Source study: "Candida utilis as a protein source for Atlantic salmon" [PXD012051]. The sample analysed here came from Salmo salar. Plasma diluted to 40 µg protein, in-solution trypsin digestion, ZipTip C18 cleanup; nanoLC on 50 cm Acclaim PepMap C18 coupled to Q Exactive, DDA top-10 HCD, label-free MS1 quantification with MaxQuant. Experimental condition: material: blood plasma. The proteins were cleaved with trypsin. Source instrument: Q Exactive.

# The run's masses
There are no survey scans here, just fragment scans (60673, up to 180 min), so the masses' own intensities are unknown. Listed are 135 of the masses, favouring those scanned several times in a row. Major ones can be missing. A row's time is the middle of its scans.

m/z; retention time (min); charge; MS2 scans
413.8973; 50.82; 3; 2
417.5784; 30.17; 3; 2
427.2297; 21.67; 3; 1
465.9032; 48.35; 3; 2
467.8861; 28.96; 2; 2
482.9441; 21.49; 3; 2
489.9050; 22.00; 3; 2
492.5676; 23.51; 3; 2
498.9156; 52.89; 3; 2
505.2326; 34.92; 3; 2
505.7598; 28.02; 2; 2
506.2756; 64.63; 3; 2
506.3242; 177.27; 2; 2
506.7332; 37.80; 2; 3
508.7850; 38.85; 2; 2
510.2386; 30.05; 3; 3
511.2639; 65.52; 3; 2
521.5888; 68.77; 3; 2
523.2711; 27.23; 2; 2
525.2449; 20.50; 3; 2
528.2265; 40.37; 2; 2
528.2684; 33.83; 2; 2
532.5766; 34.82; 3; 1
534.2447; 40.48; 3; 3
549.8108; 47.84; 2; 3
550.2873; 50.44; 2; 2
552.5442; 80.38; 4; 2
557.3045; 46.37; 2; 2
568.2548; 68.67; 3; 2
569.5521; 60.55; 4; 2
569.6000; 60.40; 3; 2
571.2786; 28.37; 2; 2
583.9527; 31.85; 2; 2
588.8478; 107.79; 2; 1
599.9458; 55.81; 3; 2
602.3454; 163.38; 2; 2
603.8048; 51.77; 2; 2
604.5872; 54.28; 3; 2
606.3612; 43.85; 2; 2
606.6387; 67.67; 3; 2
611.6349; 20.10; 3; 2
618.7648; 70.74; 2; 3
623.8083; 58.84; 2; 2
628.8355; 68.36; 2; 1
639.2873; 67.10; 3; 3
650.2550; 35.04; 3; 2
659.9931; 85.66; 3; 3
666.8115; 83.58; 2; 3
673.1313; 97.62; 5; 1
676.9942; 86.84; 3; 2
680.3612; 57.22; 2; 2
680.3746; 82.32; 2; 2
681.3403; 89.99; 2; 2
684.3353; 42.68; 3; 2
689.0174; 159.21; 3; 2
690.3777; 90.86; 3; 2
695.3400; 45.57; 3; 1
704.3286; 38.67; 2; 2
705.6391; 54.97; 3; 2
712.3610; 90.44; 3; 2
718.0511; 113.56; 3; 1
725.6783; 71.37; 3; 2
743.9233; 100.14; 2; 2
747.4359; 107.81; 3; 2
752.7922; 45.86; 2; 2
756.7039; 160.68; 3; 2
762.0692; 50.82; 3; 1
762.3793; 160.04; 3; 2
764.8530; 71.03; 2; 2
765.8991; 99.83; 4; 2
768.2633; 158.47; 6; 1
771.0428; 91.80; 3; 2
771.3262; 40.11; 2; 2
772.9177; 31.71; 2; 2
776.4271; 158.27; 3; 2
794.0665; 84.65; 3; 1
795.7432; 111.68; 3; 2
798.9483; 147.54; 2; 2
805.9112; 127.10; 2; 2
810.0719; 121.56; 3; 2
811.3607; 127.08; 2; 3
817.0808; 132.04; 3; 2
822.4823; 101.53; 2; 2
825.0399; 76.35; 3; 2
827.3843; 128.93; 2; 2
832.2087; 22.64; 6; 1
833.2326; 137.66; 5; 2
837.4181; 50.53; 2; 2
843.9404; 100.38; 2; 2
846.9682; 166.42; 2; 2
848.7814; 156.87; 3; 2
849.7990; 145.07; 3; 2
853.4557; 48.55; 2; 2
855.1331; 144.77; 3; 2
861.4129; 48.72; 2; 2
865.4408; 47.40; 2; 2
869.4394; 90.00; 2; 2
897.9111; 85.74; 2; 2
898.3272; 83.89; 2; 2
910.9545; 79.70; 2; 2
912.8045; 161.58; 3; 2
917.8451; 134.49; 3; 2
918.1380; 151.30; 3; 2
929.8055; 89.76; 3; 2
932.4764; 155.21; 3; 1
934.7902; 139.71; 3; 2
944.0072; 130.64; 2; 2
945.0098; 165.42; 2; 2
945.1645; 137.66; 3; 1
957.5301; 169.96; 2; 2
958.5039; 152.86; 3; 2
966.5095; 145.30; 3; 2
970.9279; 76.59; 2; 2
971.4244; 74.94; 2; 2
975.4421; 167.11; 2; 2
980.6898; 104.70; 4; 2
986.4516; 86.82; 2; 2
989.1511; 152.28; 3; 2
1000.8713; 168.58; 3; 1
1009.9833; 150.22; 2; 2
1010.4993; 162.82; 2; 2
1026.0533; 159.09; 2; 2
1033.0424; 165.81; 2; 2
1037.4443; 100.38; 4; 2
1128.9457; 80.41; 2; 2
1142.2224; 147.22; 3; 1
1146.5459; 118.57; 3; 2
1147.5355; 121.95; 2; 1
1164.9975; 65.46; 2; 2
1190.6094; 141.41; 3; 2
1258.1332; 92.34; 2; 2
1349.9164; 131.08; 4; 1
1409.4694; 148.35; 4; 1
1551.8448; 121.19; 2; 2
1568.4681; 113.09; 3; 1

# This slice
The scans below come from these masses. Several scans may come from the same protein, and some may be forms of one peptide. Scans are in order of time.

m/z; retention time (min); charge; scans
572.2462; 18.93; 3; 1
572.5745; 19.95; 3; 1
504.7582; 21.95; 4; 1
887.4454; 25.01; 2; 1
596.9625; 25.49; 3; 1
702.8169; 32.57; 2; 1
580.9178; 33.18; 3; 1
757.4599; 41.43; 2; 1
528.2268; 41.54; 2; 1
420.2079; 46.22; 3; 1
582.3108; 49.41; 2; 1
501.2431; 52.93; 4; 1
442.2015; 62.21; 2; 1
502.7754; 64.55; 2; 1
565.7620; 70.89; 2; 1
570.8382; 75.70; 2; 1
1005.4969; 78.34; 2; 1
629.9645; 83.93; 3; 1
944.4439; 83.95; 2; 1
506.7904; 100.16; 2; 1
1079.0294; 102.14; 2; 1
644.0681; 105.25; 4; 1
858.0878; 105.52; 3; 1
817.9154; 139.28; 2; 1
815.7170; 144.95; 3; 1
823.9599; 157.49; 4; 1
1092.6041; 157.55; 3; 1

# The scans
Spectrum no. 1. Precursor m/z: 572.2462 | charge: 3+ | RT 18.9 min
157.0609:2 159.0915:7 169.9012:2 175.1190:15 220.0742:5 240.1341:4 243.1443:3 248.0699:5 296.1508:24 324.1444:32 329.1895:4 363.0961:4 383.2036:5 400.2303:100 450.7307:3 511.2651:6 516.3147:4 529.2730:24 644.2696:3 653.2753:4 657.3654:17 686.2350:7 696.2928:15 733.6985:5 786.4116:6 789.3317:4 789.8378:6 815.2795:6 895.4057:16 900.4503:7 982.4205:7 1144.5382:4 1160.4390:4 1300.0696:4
What each peak is:
- 175.12: y1 +R
- 400.23: y4 +PGA
- 529.27: y5 +E
- 657.37: y6 +K
- 329.19: y6^2+
- 786.41: y7 +E
- 900.45: y8 +N
- 450.73: y8^2+
- 1144.54: y10 +DE
- 696.29: y12^2+ +SC[Carbamidomethyl]
- 789.33: y13^2+ +W
- 324.14: b2 +HW
- 686.24: b5 +SC[Carbamidomethyl]D
- 815.28: b6 +E
- 383.20: y4-NH3
- 511.27: y5-H2O
- 644.27: y11-NH3^2+
- 296.15: a2
- 220.07: internal-SC[Carbamidomethyl]-CO
- 248.07: internal-SC[Carbamidomethyl]
- 363.10: internal-SC[Carbamidomethyl]D
- 159.09: imm W
- 789.84: y13^2+ M+1
First choice: HWSC[Carbamidomethyl]DENEKEPGAR [0.99]

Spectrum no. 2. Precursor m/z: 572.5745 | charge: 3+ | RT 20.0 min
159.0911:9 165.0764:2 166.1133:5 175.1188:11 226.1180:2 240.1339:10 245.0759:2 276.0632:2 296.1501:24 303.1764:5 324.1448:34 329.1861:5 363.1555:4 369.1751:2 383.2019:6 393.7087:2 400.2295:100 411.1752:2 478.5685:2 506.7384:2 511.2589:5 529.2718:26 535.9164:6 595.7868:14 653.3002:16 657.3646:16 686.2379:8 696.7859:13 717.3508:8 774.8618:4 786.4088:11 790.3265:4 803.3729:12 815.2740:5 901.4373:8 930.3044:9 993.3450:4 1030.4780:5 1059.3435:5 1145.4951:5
Against scan 1, this peptide measures about 0.98 Da heavier. Shared peaks include scan 1's b5, b6, y1, y4, y5, y6, y6^2+ and y7. Shifted by that mass, divided by the ion's charge: that scan's y8 to 901.44, y12^2+ to 696.79.
What each peak is:
- 175.12: y1 +R
- 303.18: y3 +GA
- 400.23: y4 +P
- 529.27: y5 +E
- 657.36: y6 +K
- 329.19: y6^2+
- 786.41: y7 +E
- 393.71: y7^2+
- 901.44: y8 +N[Deamidated]
- 1030.48: y9 +E
- 1145.50: y10 +D
- 696.79: y12^2+ +SC[Carbamidomethyl]
- 324.14: b2 +HW
- 411.18: b3 +S
- 686.24: b5 +C[Carbamidomethyl]D
- 815.27: b6 +E
- 930.30: b7 +N[Deamidated]
- 1059.34: b8 +E
- 383.20: y4-NH3
- 511.26: y5-H2O
- 506.74: y9-H2O^2+
- 296.15: a2
- 226.12: internal-PGA
- 245.08: internal-DE
- 276.06: internal-C[Carbamidomethyl]D
- 159.09: imm W
First choice: HWSC[Carbamidomethyl]DEN[Deamidated]EKEPGAR [0.99]

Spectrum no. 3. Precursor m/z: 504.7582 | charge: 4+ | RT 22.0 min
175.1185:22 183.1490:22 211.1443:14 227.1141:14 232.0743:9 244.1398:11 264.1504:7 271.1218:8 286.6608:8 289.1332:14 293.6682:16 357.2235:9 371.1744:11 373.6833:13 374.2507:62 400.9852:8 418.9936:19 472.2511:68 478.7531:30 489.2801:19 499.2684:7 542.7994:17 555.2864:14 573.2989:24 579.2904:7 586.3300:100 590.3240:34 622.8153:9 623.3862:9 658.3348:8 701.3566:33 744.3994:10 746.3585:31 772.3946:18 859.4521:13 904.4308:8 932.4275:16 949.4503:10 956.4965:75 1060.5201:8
What each peak is:
- 175.12: y1 +R
- 374.25: y3 +KA
- 489.28: y4 +D
- 586.33: y5 +P
- 293.67: y5^2+
- 746.36: y6 +C[Carbamidomethyl]
- 373.68: y6^2+
- 859.45: y7 +L
- 956.50: y8 +P
- 478.75: y8^2+
- 542.80: y9^2+ +K
- 622.82: y10^2+ +C[Carbamidomethyl]
- 658.33: y11^2+ +A
- 244.14: b2 +SR
- 357.22: b3 +I
- 472.25: b4 +D
- 573.30: b5 +T
- 701.36: b6 +Q
- 772.39: b7 +A
- 932.43: b8 +C[Carbamidomethyl]
- 1060.52: b9 +K
- 579.29: b10^2+ +P
- 227.11: b2-NH3
- 555.29: b5-H2O
- 744.40: a7
- 904.43: a8
- 183.15: internal-PL-CO
- 211.14: internal-PL
- 232.07: internal-AC[Carbamidomethyl]
- 289.13: internal-C[Carbamidomethyl]K
- 371.17: internal-PLC[Carbamidomethyl]
- 499.27: internal-C[Carbamidomethyl]KPL
First choice: SRIDTQAC[Carbamidomethyl]KPLC[Carbamidomethyl]PDKAR [0.99]

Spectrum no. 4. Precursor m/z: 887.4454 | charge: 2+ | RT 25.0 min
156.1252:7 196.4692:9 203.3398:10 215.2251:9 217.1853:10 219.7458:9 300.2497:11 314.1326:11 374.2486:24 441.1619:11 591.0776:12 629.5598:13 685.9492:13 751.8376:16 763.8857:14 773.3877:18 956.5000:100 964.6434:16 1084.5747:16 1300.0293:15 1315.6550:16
What each peak is:
- 374.25: y3 +KAR
- 956.50: y8
- 1084.57: y9 +K
- 1315.66: y11 +AC[Carbamidomethyl]
- 763.89: y13-H2O^2+
First choice: IDTQAC[Carbamidomethyl]KPLC[Carbamidomethyl]PDKAR isolated at M+1 [0.90]

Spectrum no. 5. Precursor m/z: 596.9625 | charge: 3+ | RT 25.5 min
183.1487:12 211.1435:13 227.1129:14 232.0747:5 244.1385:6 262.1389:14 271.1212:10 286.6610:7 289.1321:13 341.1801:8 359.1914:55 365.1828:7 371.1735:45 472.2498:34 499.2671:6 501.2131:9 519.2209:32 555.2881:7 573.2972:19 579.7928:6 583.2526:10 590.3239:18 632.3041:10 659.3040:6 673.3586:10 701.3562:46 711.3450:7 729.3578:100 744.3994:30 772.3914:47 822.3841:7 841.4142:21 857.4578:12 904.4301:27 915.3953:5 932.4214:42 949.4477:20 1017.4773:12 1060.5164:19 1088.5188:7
Against scan 3, the neutral mass is about 227.14 Da lighter. The peaks in common include that scan's b2, b4, b5, b6, b7, b8 and b9. Shifted by that mass: scan 3's y4 to 262.14 (y2 here), y5 to 359.19 (y3 here), y6 to 519.22 (y4 here), y7 to 632.30 (y5 here), y8 to 729.36 (y6 here).
What each peak is:
- 262.14: y2 +DK
- 359.19: y3 +P
- 519.22: y4 +C[Carbamidomethyl]
- 632.30: y5 +L
- 729.36: y6 +P
- 365.18: y6^2+
- 857.46: y7 +K
- 1017.48: y8 +C[Carbamidomethyl]
- 1088.52: y9 +A
- 244.14: b2 +SR
- 472.25: b4 +ID
- 573.30: b5 +T
- 701.36: b6 +Q
- 772.39: b7 +A
- 932.42: b8 +C[Carbamidomethyl]
- 1060.52: b9 +K
- 341.18: y3-H2O
- 501.21: y4-H2O
- 711.35: y6-H2O
- 227.11: b2-NH3
- 555.29: b5-H2O
- 915.40: b8-NH3
- 673.36: a6
- 744.40: a7
- 904.43: a8
- 183.15: internal-PL-CO
- 211.14: internal-PL
- 232.07: internal-AC[Carbamidomethyl]
- 289.13: internal-C[Carbamidomethyl]K
- 371.17: internal-PLC[Carbamidomethyl]
- 499.27: internal-C[Carbamidomethyl]KPL
- 583.25: internal-PLC[Carbamidomethyl]PD
First choice: SRIDTQAC[Carbamidomethyl]KPLC[Carbamidomethyl]PDK [0.99]

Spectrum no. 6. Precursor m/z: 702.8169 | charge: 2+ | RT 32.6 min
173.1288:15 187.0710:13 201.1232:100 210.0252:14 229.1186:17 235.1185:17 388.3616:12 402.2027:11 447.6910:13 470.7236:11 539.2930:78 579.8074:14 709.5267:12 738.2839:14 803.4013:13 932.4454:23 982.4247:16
What each peak is:
- 539.29: y5
- 803.40: y7 +TY
- 402.20: y7^2+
- 932.45: y8 +E
- 229.12: b2 +DL
- 201.12: a2
- 235.12: internal-PH
First choice: DLDEETYPHGTK [0.90]

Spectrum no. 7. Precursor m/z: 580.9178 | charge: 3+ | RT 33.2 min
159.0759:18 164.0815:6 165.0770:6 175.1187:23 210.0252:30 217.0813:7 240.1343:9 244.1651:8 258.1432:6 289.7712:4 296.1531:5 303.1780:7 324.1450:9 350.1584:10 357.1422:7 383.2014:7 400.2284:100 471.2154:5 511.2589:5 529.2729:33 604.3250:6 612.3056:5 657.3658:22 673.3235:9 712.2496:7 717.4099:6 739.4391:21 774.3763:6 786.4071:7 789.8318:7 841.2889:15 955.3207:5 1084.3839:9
Against scan 1, the neutral mass is about 26.01 Da heavier. The peaks in common include that scan's y1, y4, y5, y6 and y7. Moved by the same mass: that scan's b2 to 350.16, b5 to 712.25, b6 to 841.29.
What each peak is:
- 175.12: y1 +R
- 303.18: y3 +GA
- 400.23: y4 +P
- 529.27: y5 +E
- 657.37: y6 +K
- 786.41: y7 +E
- 164.08: b1 +[Delta:H(2)C(2)]-H
- 350.16: b2 +W
- 712.25: b5 +SC[Carbamidomethyl]D
- 841.29: b6 +E
- 955.32: b7 +N
- 1084.38: b8 +E
- 383.20: y4-NH3
- 511.26: y5-H2O
- 240.13: internal-EK-H2O
- 258.14: internal-EK
First choice: [Delta:H(2)C(2)]-HWSC[Carbamidomethyl]DENEKEPGAR [0.85]

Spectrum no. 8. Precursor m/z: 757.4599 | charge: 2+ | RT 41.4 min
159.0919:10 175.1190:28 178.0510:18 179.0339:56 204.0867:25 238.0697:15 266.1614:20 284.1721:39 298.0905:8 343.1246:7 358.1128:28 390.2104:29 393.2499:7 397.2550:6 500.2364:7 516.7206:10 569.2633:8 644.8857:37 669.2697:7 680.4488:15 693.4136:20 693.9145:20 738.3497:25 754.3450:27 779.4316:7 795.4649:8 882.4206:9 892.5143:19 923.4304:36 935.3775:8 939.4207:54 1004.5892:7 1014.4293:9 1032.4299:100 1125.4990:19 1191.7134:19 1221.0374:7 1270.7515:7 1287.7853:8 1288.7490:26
What each peak is:
- 284.17: y2 +HK
- 397.26: y3 +I
- 680.45: y6 +AVI
- 795.46: y7 +N[Deamidated]
- 1191.71: y11
- 1288.75: y12 +P
- 644.89: y12^2+
- 693.41: y13^2+ +P
- 1004.59: b10
- 266.16: y2-H2O
- 1270.75: y12-H2O
- 393.25: internal-PPVV
- 693.91: y13^2+ M+1
First choice: KPPPVVTN[Deamidated]AVIIHK [0.98]

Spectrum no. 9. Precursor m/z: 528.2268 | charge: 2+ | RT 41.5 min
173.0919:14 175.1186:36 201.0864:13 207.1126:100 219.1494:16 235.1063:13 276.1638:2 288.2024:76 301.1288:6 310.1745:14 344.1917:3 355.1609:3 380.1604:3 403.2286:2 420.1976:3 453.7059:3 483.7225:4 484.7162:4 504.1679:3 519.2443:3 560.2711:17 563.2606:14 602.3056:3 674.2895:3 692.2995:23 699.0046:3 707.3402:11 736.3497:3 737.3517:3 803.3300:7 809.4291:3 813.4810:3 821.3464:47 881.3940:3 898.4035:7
What each peak is:
- 175.12: y1 +R
- 288.20: y2 +I
- 403.23: y3 +D
- 563.26: y4 +C[Carbamidomethyl]
- 692.30: y5 +E
- 821.35: y6 +E
- 484.72: y7^2+ +F
- 235.11: b2 +SF
- 674.29: y5-H2O
- 803.33: y6-H2O
- 207.11: a2
First choice: SFEEC[Carbamidomethyl]DIR [0.99]

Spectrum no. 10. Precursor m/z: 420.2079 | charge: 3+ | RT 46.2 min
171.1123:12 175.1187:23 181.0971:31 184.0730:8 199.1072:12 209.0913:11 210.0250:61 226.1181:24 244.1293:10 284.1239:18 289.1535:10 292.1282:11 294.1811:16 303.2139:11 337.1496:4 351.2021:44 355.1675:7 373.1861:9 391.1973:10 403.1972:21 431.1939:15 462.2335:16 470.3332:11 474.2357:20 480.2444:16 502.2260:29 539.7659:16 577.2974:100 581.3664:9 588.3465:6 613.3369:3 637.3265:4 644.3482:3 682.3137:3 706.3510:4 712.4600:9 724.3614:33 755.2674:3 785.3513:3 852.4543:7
What each peak is:
- 294.18: y2 +FK
- 351.20: y3 +G
- 480.24: y4 +E
- 577.30: y5 +P
- 289.15: y5^2+
- 724.36: y6 +F
- 852.45: y7 +K
- 292.13: b2 +YQ
- 682.31: b5 +DKF
- 462.23: y4-H2O
- 706.35: y6-H2O
- 539.77: y9-NH3^2+
- 244.13: internal-DK
- 284.12: internal-PEG
- 391.20: internal-DKF
- 431.19: internal-FPEG
First choice: YQDKFPEGFK [0.99]

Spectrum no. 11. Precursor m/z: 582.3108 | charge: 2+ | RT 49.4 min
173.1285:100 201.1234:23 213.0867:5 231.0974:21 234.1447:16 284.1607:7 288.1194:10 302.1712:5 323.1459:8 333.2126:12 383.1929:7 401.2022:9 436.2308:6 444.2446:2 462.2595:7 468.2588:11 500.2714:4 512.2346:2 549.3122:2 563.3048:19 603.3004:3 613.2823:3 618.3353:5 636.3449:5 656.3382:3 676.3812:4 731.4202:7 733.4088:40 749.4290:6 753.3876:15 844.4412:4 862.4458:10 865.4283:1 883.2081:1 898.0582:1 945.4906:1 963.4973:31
What each peak is:
- 234.14: y2 +SK
- 333.21: y3 +V
- 462.26: y4 +E
- 563.30: y5 +T
- 676.38: y6 +I
- 733.41: y7 +G
- 862.45: y8 +E
- 963.50: y9 +T
- 201.12: b2 +SI
- 302.17: b3 +T
- 444.24: y4-H2O
- 844.44: y8-H2O
- 945.49: y9-H2O
- 284.16: b3-H2O
- 173.13: a2
- 213.09: internal-TE-H2O
- 231.10: internal-TE
- 288.12: internal-TEG
- 401.20: internal-ITEG
First choice: SITEGITEVSK [0.99]

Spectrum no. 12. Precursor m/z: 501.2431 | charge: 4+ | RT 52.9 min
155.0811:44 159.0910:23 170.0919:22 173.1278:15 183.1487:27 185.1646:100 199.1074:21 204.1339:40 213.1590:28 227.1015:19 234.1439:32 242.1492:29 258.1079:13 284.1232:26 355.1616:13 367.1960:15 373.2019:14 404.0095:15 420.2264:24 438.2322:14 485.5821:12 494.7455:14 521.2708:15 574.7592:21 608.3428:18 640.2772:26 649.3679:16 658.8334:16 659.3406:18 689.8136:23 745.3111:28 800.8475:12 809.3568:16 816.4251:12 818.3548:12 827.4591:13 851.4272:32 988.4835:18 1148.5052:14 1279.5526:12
What each peak is:
- 234.14: y2 +SK
- 420.23: y3 +W
- 521.27: y4 +T
- 649.37: y5 +K
- 851.43: y7 +SD
- 988.48: y8 +H
- 494.75: y8^2+
- 1148.51: y9 +C[Carbamidomethyl]
- 574.76: y9^2+
- 1279.55: y10 +M
- 640.28: y10^2+
- 689.81: y11^2+ +V
- 818.35: y13^2+ +EQ
- 213.16: b2 +LV
- 809.36: y13-H2O^2+
- 185.16: a2
- 155.08: internal-GP
- 199.11: internal-PE-CO
- 227.10: internal-PE
- 258.11: internal-EQ
- 284.12: internal-GPE
- 355.16: internal-PEQ
- 159.09: imm W
First choice: LVGPEQVMC[Carbamidomethyl]HSDKTWSK [0.99]

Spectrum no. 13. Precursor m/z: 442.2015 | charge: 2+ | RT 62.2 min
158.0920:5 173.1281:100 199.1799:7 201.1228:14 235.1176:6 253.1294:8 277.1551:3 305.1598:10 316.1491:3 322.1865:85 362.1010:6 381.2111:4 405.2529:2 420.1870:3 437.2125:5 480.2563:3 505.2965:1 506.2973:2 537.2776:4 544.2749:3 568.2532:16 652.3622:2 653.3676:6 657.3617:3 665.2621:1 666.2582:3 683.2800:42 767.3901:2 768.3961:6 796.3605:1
What each peak is:
- 322.19: y2 +FR
- 437.21: y3 +D
- 568.25: y4 +M
- 683.28: y5 +D
- 796.36: y6 +L
- 201.12: b2 +SL
- 316.15: b3 +D
- 158.09: y1-NH3
- 305.16: y2-NH3
- 420.19: y3-NH3
- 666.26: y5-NH3
- 173.13: a2
- 362.10: internal-DMD
First choice: SLDMDFR [0.98]

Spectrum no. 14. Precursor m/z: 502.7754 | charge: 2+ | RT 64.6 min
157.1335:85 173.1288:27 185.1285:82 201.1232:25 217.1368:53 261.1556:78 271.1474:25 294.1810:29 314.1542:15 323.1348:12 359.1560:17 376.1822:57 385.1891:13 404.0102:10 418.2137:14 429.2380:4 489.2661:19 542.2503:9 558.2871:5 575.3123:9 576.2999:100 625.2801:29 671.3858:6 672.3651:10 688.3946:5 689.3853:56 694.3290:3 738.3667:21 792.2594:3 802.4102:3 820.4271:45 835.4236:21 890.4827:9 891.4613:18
What each peak is:
- 261.16: y2 +NK
- 376.18: y3 +N[Deamidated]
- 489.27: y4 +I
- 576.30: y5 +S
- 689.39: y6 +L
- 820.43: y7 +M
- 891.46: y8 +A
- 185.13: b2 +LA
- 359.16: y3-NH3
- 558.29: y5-H2O
- 802.41: y7-H2O
- 157.13: a2
- 173.13: internal-LS-CO
- 201.12: internal-LS
- 429.24: internal-LSIN[Deamidated]
First choice: LAMLSIN[Deamidated]NK [0.90]; or LAMLSINN[Deamidated]K [0.05]
These differ only in where the modification sits.

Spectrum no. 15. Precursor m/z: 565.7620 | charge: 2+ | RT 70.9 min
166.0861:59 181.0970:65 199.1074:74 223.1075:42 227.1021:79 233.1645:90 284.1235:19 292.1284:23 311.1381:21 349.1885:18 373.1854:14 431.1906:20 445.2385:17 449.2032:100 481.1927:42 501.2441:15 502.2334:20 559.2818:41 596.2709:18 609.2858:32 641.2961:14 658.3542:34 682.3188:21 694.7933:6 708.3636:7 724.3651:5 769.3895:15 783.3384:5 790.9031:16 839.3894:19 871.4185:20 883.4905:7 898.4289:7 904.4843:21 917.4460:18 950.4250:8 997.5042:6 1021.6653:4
Compared with scan 10, the neutral mass is about 128.09 Da lighter. The peaks in common include that scan's b2 and b5. Moved by the same mass: that scan's y2 to 166.09 (y1 here), y3 to 223.11 (y2 here), y5 to 449.20 (y4 here), y6 to 596.27 (y5 here), y7 to 724.37 (y6 here).
What each peak is:
- 166.09: y1 +F
- 223.11: y2 +G
- 449.20: y4 +PE
- 596.27: y5 +F
- 724.37: y6 +K
- 839.39: y7 +D
- 292.13: b2 +YQ
- 682.32: b5 +DKF
- 431.19: y4-H2O
- 950.43: y8-NH3
- 284.12: internal-PEG
First choice: YQDKFPEGF [0.99]

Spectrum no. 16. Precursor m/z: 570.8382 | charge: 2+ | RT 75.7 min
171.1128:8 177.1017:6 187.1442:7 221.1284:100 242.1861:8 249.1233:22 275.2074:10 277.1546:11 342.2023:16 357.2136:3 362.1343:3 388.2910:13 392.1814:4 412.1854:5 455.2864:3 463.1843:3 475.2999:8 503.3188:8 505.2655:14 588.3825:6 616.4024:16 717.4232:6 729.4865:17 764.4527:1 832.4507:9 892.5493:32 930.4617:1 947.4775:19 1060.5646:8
What each peak is:
- 275.21: y2 +KK
- 388.29: y3 +L
- 503.32: y4 +D
- 616.40: y5 +L
- 729.49: y6 +L
- 892.55: y7 +Y
- 249.12: b2 +TF
- 412.19: b3 +Y
- 221.13: a2
- 242.19: internal-LK
- 277.15: internal-YL
- 342.20: internal-LLD
- 357.21: internal-DLK
- 455.29: internal-LLDL
- 505.27: internal-YLLD
First choice: TFYLLDLKK [0.99]

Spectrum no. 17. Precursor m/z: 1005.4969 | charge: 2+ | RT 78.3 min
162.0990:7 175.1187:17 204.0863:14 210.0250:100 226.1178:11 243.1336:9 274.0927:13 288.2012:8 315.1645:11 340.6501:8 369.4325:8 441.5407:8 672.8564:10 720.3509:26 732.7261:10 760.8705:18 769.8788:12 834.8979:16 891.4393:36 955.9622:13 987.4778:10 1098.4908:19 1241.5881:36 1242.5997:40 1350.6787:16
What each peak is: no assignments
First choice: not identified

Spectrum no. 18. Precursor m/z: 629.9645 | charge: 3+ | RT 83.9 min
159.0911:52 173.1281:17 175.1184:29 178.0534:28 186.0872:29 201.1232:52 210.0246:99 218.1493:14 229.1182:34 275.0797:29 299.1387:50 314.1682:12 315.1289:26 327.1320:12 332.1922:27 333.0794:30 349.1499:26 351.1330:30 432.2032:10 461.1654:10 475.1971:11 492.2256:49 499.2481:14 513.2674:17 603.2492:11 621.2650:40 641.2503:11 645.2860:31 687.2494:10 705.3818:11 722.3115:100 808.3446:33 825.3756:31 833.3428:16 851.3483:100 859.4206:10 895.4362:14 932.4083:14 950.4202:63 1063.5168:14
What each peak is:
- 218.15: y2 +AK
- 332.19: y3 +N
- 492.23: y4 +C[Carbamidomethyl]
- 621.27: y5 +E
- 722.31: y6 +T
- 851.35: y7 +E
- 950.42: y8 +V
- 1063.52: y9 +I
- 327.13: b2 +YY
- 641.25: b5 +NAE
- 825.38: b7 +LA
- 201.12: y2-NH3
- 475.20: y4-NH3
- 603.25: y5-H2O
- 833.34: y7-H2O
- 932.41: y8-H2O
- 808.34: b7-NH3
- 299.14: a2
- 186.09: internal-NA
- 229.12: internal-VE
- 275.08: internal-C[Carbamidomethyl]N
- 314.17: internal-AEL
- 315.13: internal-NAE
- 349.15: internal-YNA
First choice: YYNAELAIVETEC[Carbamidomethyl]NAK [0.99]

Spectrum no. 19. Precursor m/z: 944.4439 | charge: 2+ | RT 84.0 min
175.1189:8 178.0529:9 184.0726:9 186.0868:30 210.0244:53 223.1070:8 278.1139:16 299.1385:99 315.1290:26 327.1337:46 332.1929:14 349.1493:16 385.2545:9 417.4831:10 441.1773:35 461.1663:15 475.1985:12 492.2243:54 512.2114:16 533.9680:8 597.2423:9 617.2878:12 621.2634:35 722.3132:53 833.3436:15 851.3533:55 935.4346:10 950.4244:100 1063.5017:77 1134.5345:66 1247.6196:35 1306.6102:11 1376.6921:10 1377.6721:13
The same neutral mass as scan 18, in a different charge state and at about the same time. The peaks in common include scan 18's b2, y3, y4, y5, y6, y7, y8 and y9.
What each peak is:
- 332.19: y3 +NAK
- 492.22: y4 +C[Carbamidomethyl]
- 621.26: y5 +E
- 722.31: y6 +T
- 851.35: y7 +E
- 950.42: y8 +V
- 1063.50: y9 +I
- 1134.53: y10 +A
- 1247.62: y11 +L
- 1376.69: y12 +E
- 327.13: b2 +YY
- 441.18: b3 +N
- 512.21: b4 +A
- 475.20: y4-NH3
- 833.34: y7-H2O
- 299.14: a2
- 935.43: p-H2O^2+
- 186.09: internal-NA
- 278.11: internal-YN
- 315.13: internal-NAE
- 349.15: internal-YNA
First choice: YYNAELAIVETEC[Carbamidomethyl]NAK [0.99]

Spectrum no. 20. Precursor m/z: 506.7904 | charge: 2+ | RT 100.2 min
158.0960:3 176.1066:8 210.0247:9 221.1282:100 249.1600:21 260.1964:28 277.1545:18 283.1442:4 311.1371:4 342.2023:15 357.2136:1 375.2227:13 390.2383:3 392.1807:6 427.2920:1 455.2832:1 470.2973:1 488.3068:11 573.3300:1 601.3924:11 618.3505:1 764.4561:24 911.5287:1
Against scan 16, this peptide measures about 128.10 Da lighter. Moved by the same mass: that scan's y3 to 260.20 (y2 here), y4 to 375.22 (y3 here), y5 to 488.31 (y4 here), y6 to 601.39 (y5 here), y7 to 764.46 (y6 here).
What each peak is:
- 260.20: y2 +LK
- 375.22: y3 +D
- 488.31: y4 +L
- 601.39: y5 +L
- 764.46: y6 +Y
- 911.53: y7 +F
- 357.21: y3-H2O
- 470.30: y4-H2O
- 221.13: a2
- 249.16: internal-YL-CO
- 277.15: internal-YL
- 283.14: internal-FY-CO
- 311.14: internal-FY
- 342.20: internal-LLD
- 390.24: internal-YLL
- 455.28: internal-LLDL
First choice: TFYLLDLK [0.99]

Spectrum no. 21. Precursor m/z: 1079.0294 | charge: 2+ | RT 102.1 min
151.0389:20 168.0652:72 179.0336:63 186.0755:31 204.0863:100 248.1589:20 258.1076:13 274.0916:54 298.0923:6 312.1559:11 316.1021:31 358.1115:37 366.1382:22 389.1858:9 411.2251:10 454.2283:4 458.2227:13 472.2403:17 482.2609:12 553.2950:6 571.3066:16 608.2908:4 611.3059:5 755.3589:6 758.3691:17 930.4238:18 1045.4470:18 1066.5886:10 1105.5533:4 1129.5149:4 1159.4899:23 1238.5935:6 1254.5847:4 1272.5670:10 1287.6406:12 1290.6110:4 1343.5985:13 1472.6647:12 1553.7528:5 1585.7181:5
What each peak is: no assignments
First choice: not identified

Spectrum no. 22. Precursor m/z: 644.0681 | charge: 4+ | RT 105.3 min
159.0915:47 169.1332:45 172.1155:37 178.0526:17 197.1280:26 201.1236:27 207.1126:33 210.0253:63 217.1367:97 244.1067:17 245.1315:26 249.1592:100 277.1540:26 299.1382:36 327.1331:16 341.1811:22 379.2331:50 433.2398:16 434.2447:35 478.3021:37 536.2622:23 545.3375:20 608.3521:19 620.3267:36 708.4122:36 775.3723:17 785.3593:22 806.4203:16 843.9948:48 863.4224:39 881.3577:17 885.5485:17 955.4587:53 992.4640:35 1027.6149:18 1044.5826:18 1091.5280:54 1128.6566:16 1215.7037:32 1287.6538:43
What each peak is:
- 434.24: y4
- 620.33: y5 +W
- 863.42: y7 +GW
- 992.46: y8 +E
- 1091.53: y9 +V
- 1287.65: y11 +PV
- 277.15: b2 +LY
- 249.16: a2
- 159.09: imm W
First choice: LYYAC[Carbamidomethyl]DKGWKPVVEGWWGMVK isolated at M+1 [0.90]

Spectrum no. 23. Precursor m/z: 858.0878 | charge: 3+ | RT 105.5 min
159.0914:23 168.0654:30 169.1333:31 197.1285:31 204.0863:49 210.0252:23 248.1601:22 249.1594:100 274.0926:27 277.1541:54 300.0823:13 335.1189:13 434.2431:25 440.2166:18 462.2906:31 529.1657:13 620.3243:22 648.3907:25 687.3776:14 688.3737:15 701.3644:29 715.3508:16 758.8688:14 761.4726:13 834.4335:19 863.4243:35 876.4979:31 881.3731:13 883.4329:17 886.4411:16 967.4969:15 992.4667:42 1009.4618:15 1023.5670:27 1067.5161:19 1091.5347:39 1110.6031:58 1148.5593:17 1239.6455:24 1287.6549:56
What each peak is:
- 434.24: y4
- 620.32: y5 +W
- 863.42: y7 +GW
- 992.47: y8 +E
- 1091.53: y9 +V
- 1287.65: y11 +PV
- 1148.56: y19^2+
- 277.15: b2 +LY
- 440.22: b3 +Y
- 249.16: a2
- 159.09: imm W
First choice: LYYAC[Carbamidomethyl]DKGWKPVVEGWWGMVK [0.90]

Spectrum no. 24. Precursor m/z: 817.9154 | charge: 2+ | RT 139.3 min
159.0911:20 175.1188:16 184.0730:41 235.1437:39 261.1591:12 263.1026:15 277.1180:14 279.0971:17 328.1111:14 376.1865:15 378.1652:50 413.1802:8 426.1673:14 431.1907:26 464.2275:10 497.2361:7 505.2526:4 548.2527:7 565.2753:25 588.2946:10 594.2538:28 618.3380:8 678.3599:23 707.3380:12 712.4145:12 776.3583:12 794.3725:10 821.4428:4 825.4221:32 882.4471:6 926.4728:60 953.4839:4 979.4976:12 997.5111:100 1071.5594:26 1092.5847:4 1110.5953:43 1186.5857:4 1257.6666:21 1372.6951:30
What each peak is:
- 175.12: y1 +R
- 464.23: y4 +TGM
- 565.28: y5 +T
- 678.36: y6 +L
- 825.42: y7 +F
- 926.47: y8 +T
- 997.51: y9 +A
- 1110.60: y10 +L
- 1257.67: y11 +F
- 1372.70: y12 +D
- 378.17: b3 +VYD
- 548.25: y5-NH3
- 979.50: y9-H2O
- 1092.58: y10-H2O
- 235.14: a2
- 261.16: internal-FL
- 263.10: internal-DF
- 279.10: internal-YD
- 376.19: internal-DFL
- 426.17: internal-YDF
First choice: VYDFLATFLTTGMR [0.99]

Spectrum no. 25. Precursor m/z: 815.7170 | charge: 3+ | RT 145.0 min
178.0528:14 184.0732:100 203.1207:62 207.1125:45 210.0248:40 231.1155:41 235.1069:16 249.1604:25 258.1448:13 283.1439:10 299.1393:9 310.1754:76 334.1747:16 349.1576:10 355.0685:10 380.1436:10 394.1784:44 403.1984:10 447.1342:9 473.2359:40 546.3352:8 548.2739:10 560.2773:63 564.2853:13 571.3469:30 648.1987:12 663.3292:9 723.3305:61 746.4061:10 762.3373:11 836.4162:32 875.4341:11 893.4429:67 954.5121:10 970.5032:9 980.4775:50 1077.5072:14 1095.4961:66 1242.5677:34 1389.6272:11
What each peak is:
- 310.18: y2 +YK
- 473.24: y3 +Y
- 560.28: y4 +S
- 723.33: y5 +Y
- 836.42: y6 +L
- 980.48: y8 +SG
- 1095.50: y9 +D
- 1242.57: y10 +F
- 1389.63: y11 +F
- 231.12: b2 +MV
- 394.18: b3 +Y
- 564.29: b5 +LG
- 893.44: b8 +LSE
- 875.43: b8-H2O
- 203.12: a2
- 258.14: internal-GLS
- 334.17: internal-YLG
- 380.14: internal-SEY
First choice: MVYLGLSEYFFDSGLYSYYK [0.99]

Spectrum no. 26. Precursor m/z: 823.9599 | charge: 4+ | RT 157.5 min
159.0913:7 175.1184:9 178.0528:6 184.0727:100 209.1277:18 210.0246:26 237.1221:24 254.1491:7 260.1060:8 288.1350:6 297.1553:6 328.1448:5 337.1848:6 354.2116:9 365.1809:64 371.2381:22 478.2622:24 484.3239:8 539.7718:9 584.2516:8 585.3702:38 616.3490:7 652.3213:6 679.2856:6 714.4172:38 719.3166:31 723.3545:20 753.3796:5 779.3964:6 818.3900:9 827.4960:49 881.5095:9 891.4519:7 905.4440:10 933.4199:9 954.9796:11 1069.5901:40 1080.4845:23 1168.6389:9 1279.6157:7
What each peak is:
- 175.12: y1 +R
- 371.24: y3 +PV
- 484.32: y4 +I
- 585.37: y5 +T
- 714.42: y6 +E
- 827.50: y7 +L
- 616.35: b5
- 354.21: y3-NH3
First choice: FLLNQQIC[Carbamidomethyl]PAM[Oxidation]NHAGLVLINSLLETIPVR isolated at M+2 [0.70]; or FLLNQQIC[Carbamidomethyl]PAM[Oxidation]N[Deamidated]HAGLVLINSLLETIPVR isolated at M+1 [0.05]; or FLLNQQIC[Carbamidomethyl]PAMNH[Oxidation]AGLVLINSLLETIPVR isolated at M+2 [0.05]

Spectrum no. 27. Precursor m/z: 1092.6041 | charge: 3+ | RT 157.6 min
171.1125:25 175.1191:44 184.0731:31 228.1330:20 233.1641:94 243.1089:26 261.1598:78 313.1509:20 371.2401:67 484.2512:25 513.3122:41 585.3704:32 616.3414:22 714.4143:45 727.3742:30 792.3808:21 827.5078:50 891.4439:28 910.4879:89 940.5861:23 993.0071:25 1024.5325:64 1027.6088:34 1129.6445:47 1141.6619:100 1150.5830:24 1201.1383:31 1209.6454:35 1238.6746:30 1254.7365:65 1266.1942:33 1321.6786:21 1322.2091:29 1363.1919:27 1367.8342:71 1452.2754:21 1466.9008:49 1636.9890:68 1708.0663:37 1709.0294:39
What each peak is:
- 175.12: y1 +R
- 371.24: y3 +PV
- 585.37: y5 +TI
- 714.41: y6 +E
- 827.51: y7 +L
- 940.59: y8 +L
- 1027.61: y9 +S
- 1141.66: y10 +N
- 1254.74: y11 +I
- 1367.83: y12 +L
- 1466.90: y13 +V
- 1636.99: y15 +GL
- 1708.07: y16 +A
- 1129.64: y21^2+
- 1209.65: y22^2+ +C[Carbamidomethyl]
- 1266.19: y23^2+ +I
- 261.16: b2 +FL
- 616.34: b5 +LNQ
- 1201.14: y22-NH3^2+
- 727.37: b6-NH3
- 233.16: a2
- 171.11: internal-GL
- 228.13: internal-LN
- 243.11: internal-NQ
- 484.25: internal-LNQQ
First choice: FLLNQQIC[Carbamidomethyl]PAMNHAGLVLINSLLETIPVR isolated at M+1 [0.98]

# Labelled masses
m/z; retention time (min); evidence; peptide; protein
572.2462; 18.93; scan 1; HWSC[Carbamidomethyl]DENEKEPGAR; ahsg1
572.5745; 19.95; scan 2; HWSC[Carbamidomethyl]DEN[Deamidated]EKEPGAR; ahsg1
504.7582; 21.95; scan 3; SRIDTQAC[Carbamidomethyl]KPLC[Carbamidomethyl]PDKAR; ahsg1
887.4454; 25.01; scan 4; IDTQAC[Carbamidomethyl]KPLC[Carbamidomethyl]PDKAR isolated at M+1; ahsg1
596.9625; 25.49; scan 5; SRIDTQAC[Carbamidomethyl]KPLC[Carbamidomethyl]PDK; ahsg1
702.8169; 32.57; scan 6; DLDEETYPHGTK; Complement factor H-like (A0ABM3EHC4)
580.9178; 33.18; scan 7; [Delta:H(2)C(2)]-HWSC[Carbamidomethyl]DENEKEPGAR; ahsg1
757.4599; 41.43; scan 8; KPPPVVTN[Deamidated]AVIIHK; Complement factor H-like (A0ABM3EHC4)
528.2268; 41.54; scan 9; SFEEC[Carbamidomethyl]DIR; ahsg1
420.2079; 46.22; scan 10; YQDKFPEGFK; Complement factor H-like (A0ABM3EHC4)
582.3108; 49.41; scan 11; SITEGITEVSK; ahsg1
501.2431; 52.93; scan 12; LVGPEQVMC[Carbamidomethyl]HSDKTWSK; Complement factor H-like (A0ABM3EHC4)
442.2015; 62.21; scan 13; SLDMDFR; Phospholipid transfer protein-like (A0A1S3P7R9)
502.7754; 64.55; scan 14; LAMLSIN[Deamidated]NK (site uncertain); ahsg1
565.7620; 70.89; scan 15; YQDKFPEGF; Complement factor H-like (A0ABM3EHC4)
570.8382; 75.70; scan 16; TFYLLDLKK; Complement factor H-like (A0ABM3EHC4)
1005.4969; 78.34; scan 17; unlabelled; -
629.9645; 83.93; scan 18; YYNAELAIVETEC[Carbamidomethyl]NAK; ahsg1
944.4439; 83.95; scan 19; YYNAELAIVETEC[Carbamidomethyl]NAK; ahsg1
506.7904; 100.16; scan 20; TFYLLDLK; Complement factor H-like (A0ABM3EHC4)
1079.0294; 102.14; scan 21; unlabelled; -
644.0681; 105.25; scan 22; LYYAC[Carbamidomethyl]DKGWKPVVEGWWGMVK isolated at M+1; Complement factor H-like (A0ABM3EHC4)
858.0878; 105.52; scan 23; LYYAC[Carbamidomethyl]DKGWKPVVEGWWGMVK; Complement factor H-like (A0ABM3EHC4)
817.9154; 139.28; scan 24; VYDFLATFLTTGMR; Phospholipid transfer protein-like (A0A1S3P7R9)
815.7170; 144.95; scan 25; MVYLGLSEYFFDSGLYSYYK; Phospholipid transfer protein-like (A0A1S3P7R9)
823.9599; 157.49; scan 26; FLLNQQIC[Carbamidomethyl]PAM[Oxidation]NHAGLVLINSLLETIPVR isolated at M+2 (uncertain); Phospholipid transfer protein-like (A0A1S3P7R9), if the peptide is right
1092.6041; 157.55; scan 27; FLLNQQIC[Carbamidomethyl]PAMNHAGLVLINSLLETIPVR isolated at M+1; Phospholipid transfer protein-like (A0A1S3P7R9)

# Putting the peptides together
- Scans 1, 2, 3, 4, 5, 7, 9, 11, 14, 18 and 19: 8 peptides of Alpha-2-HS-glycoprotein 1 (ahsg1, A0A1S3KKE9). These scans cover residues 33-55, 99-106, 122-132 and 203-235 of its 397 residues.
- Scans 6, 8, 10, 12, 15, 16, 20, 22 and 23: 8 peptides of Complement factor H-like (LOC106598656, A0ABM3EHC4). These scans cover residues 47-79, 160-183, 1258-1274 and 1288-1296 of its 1299 residues.
- Scans 13, 24, 25 and 27: 4 peptides of Phospholipid transfer protein-like (LOC106583677, A0A1S3P7R9). These scans cover residues 166-208, 231-237 and 265-284 of its 486 residues. Scan 26 may belong here too.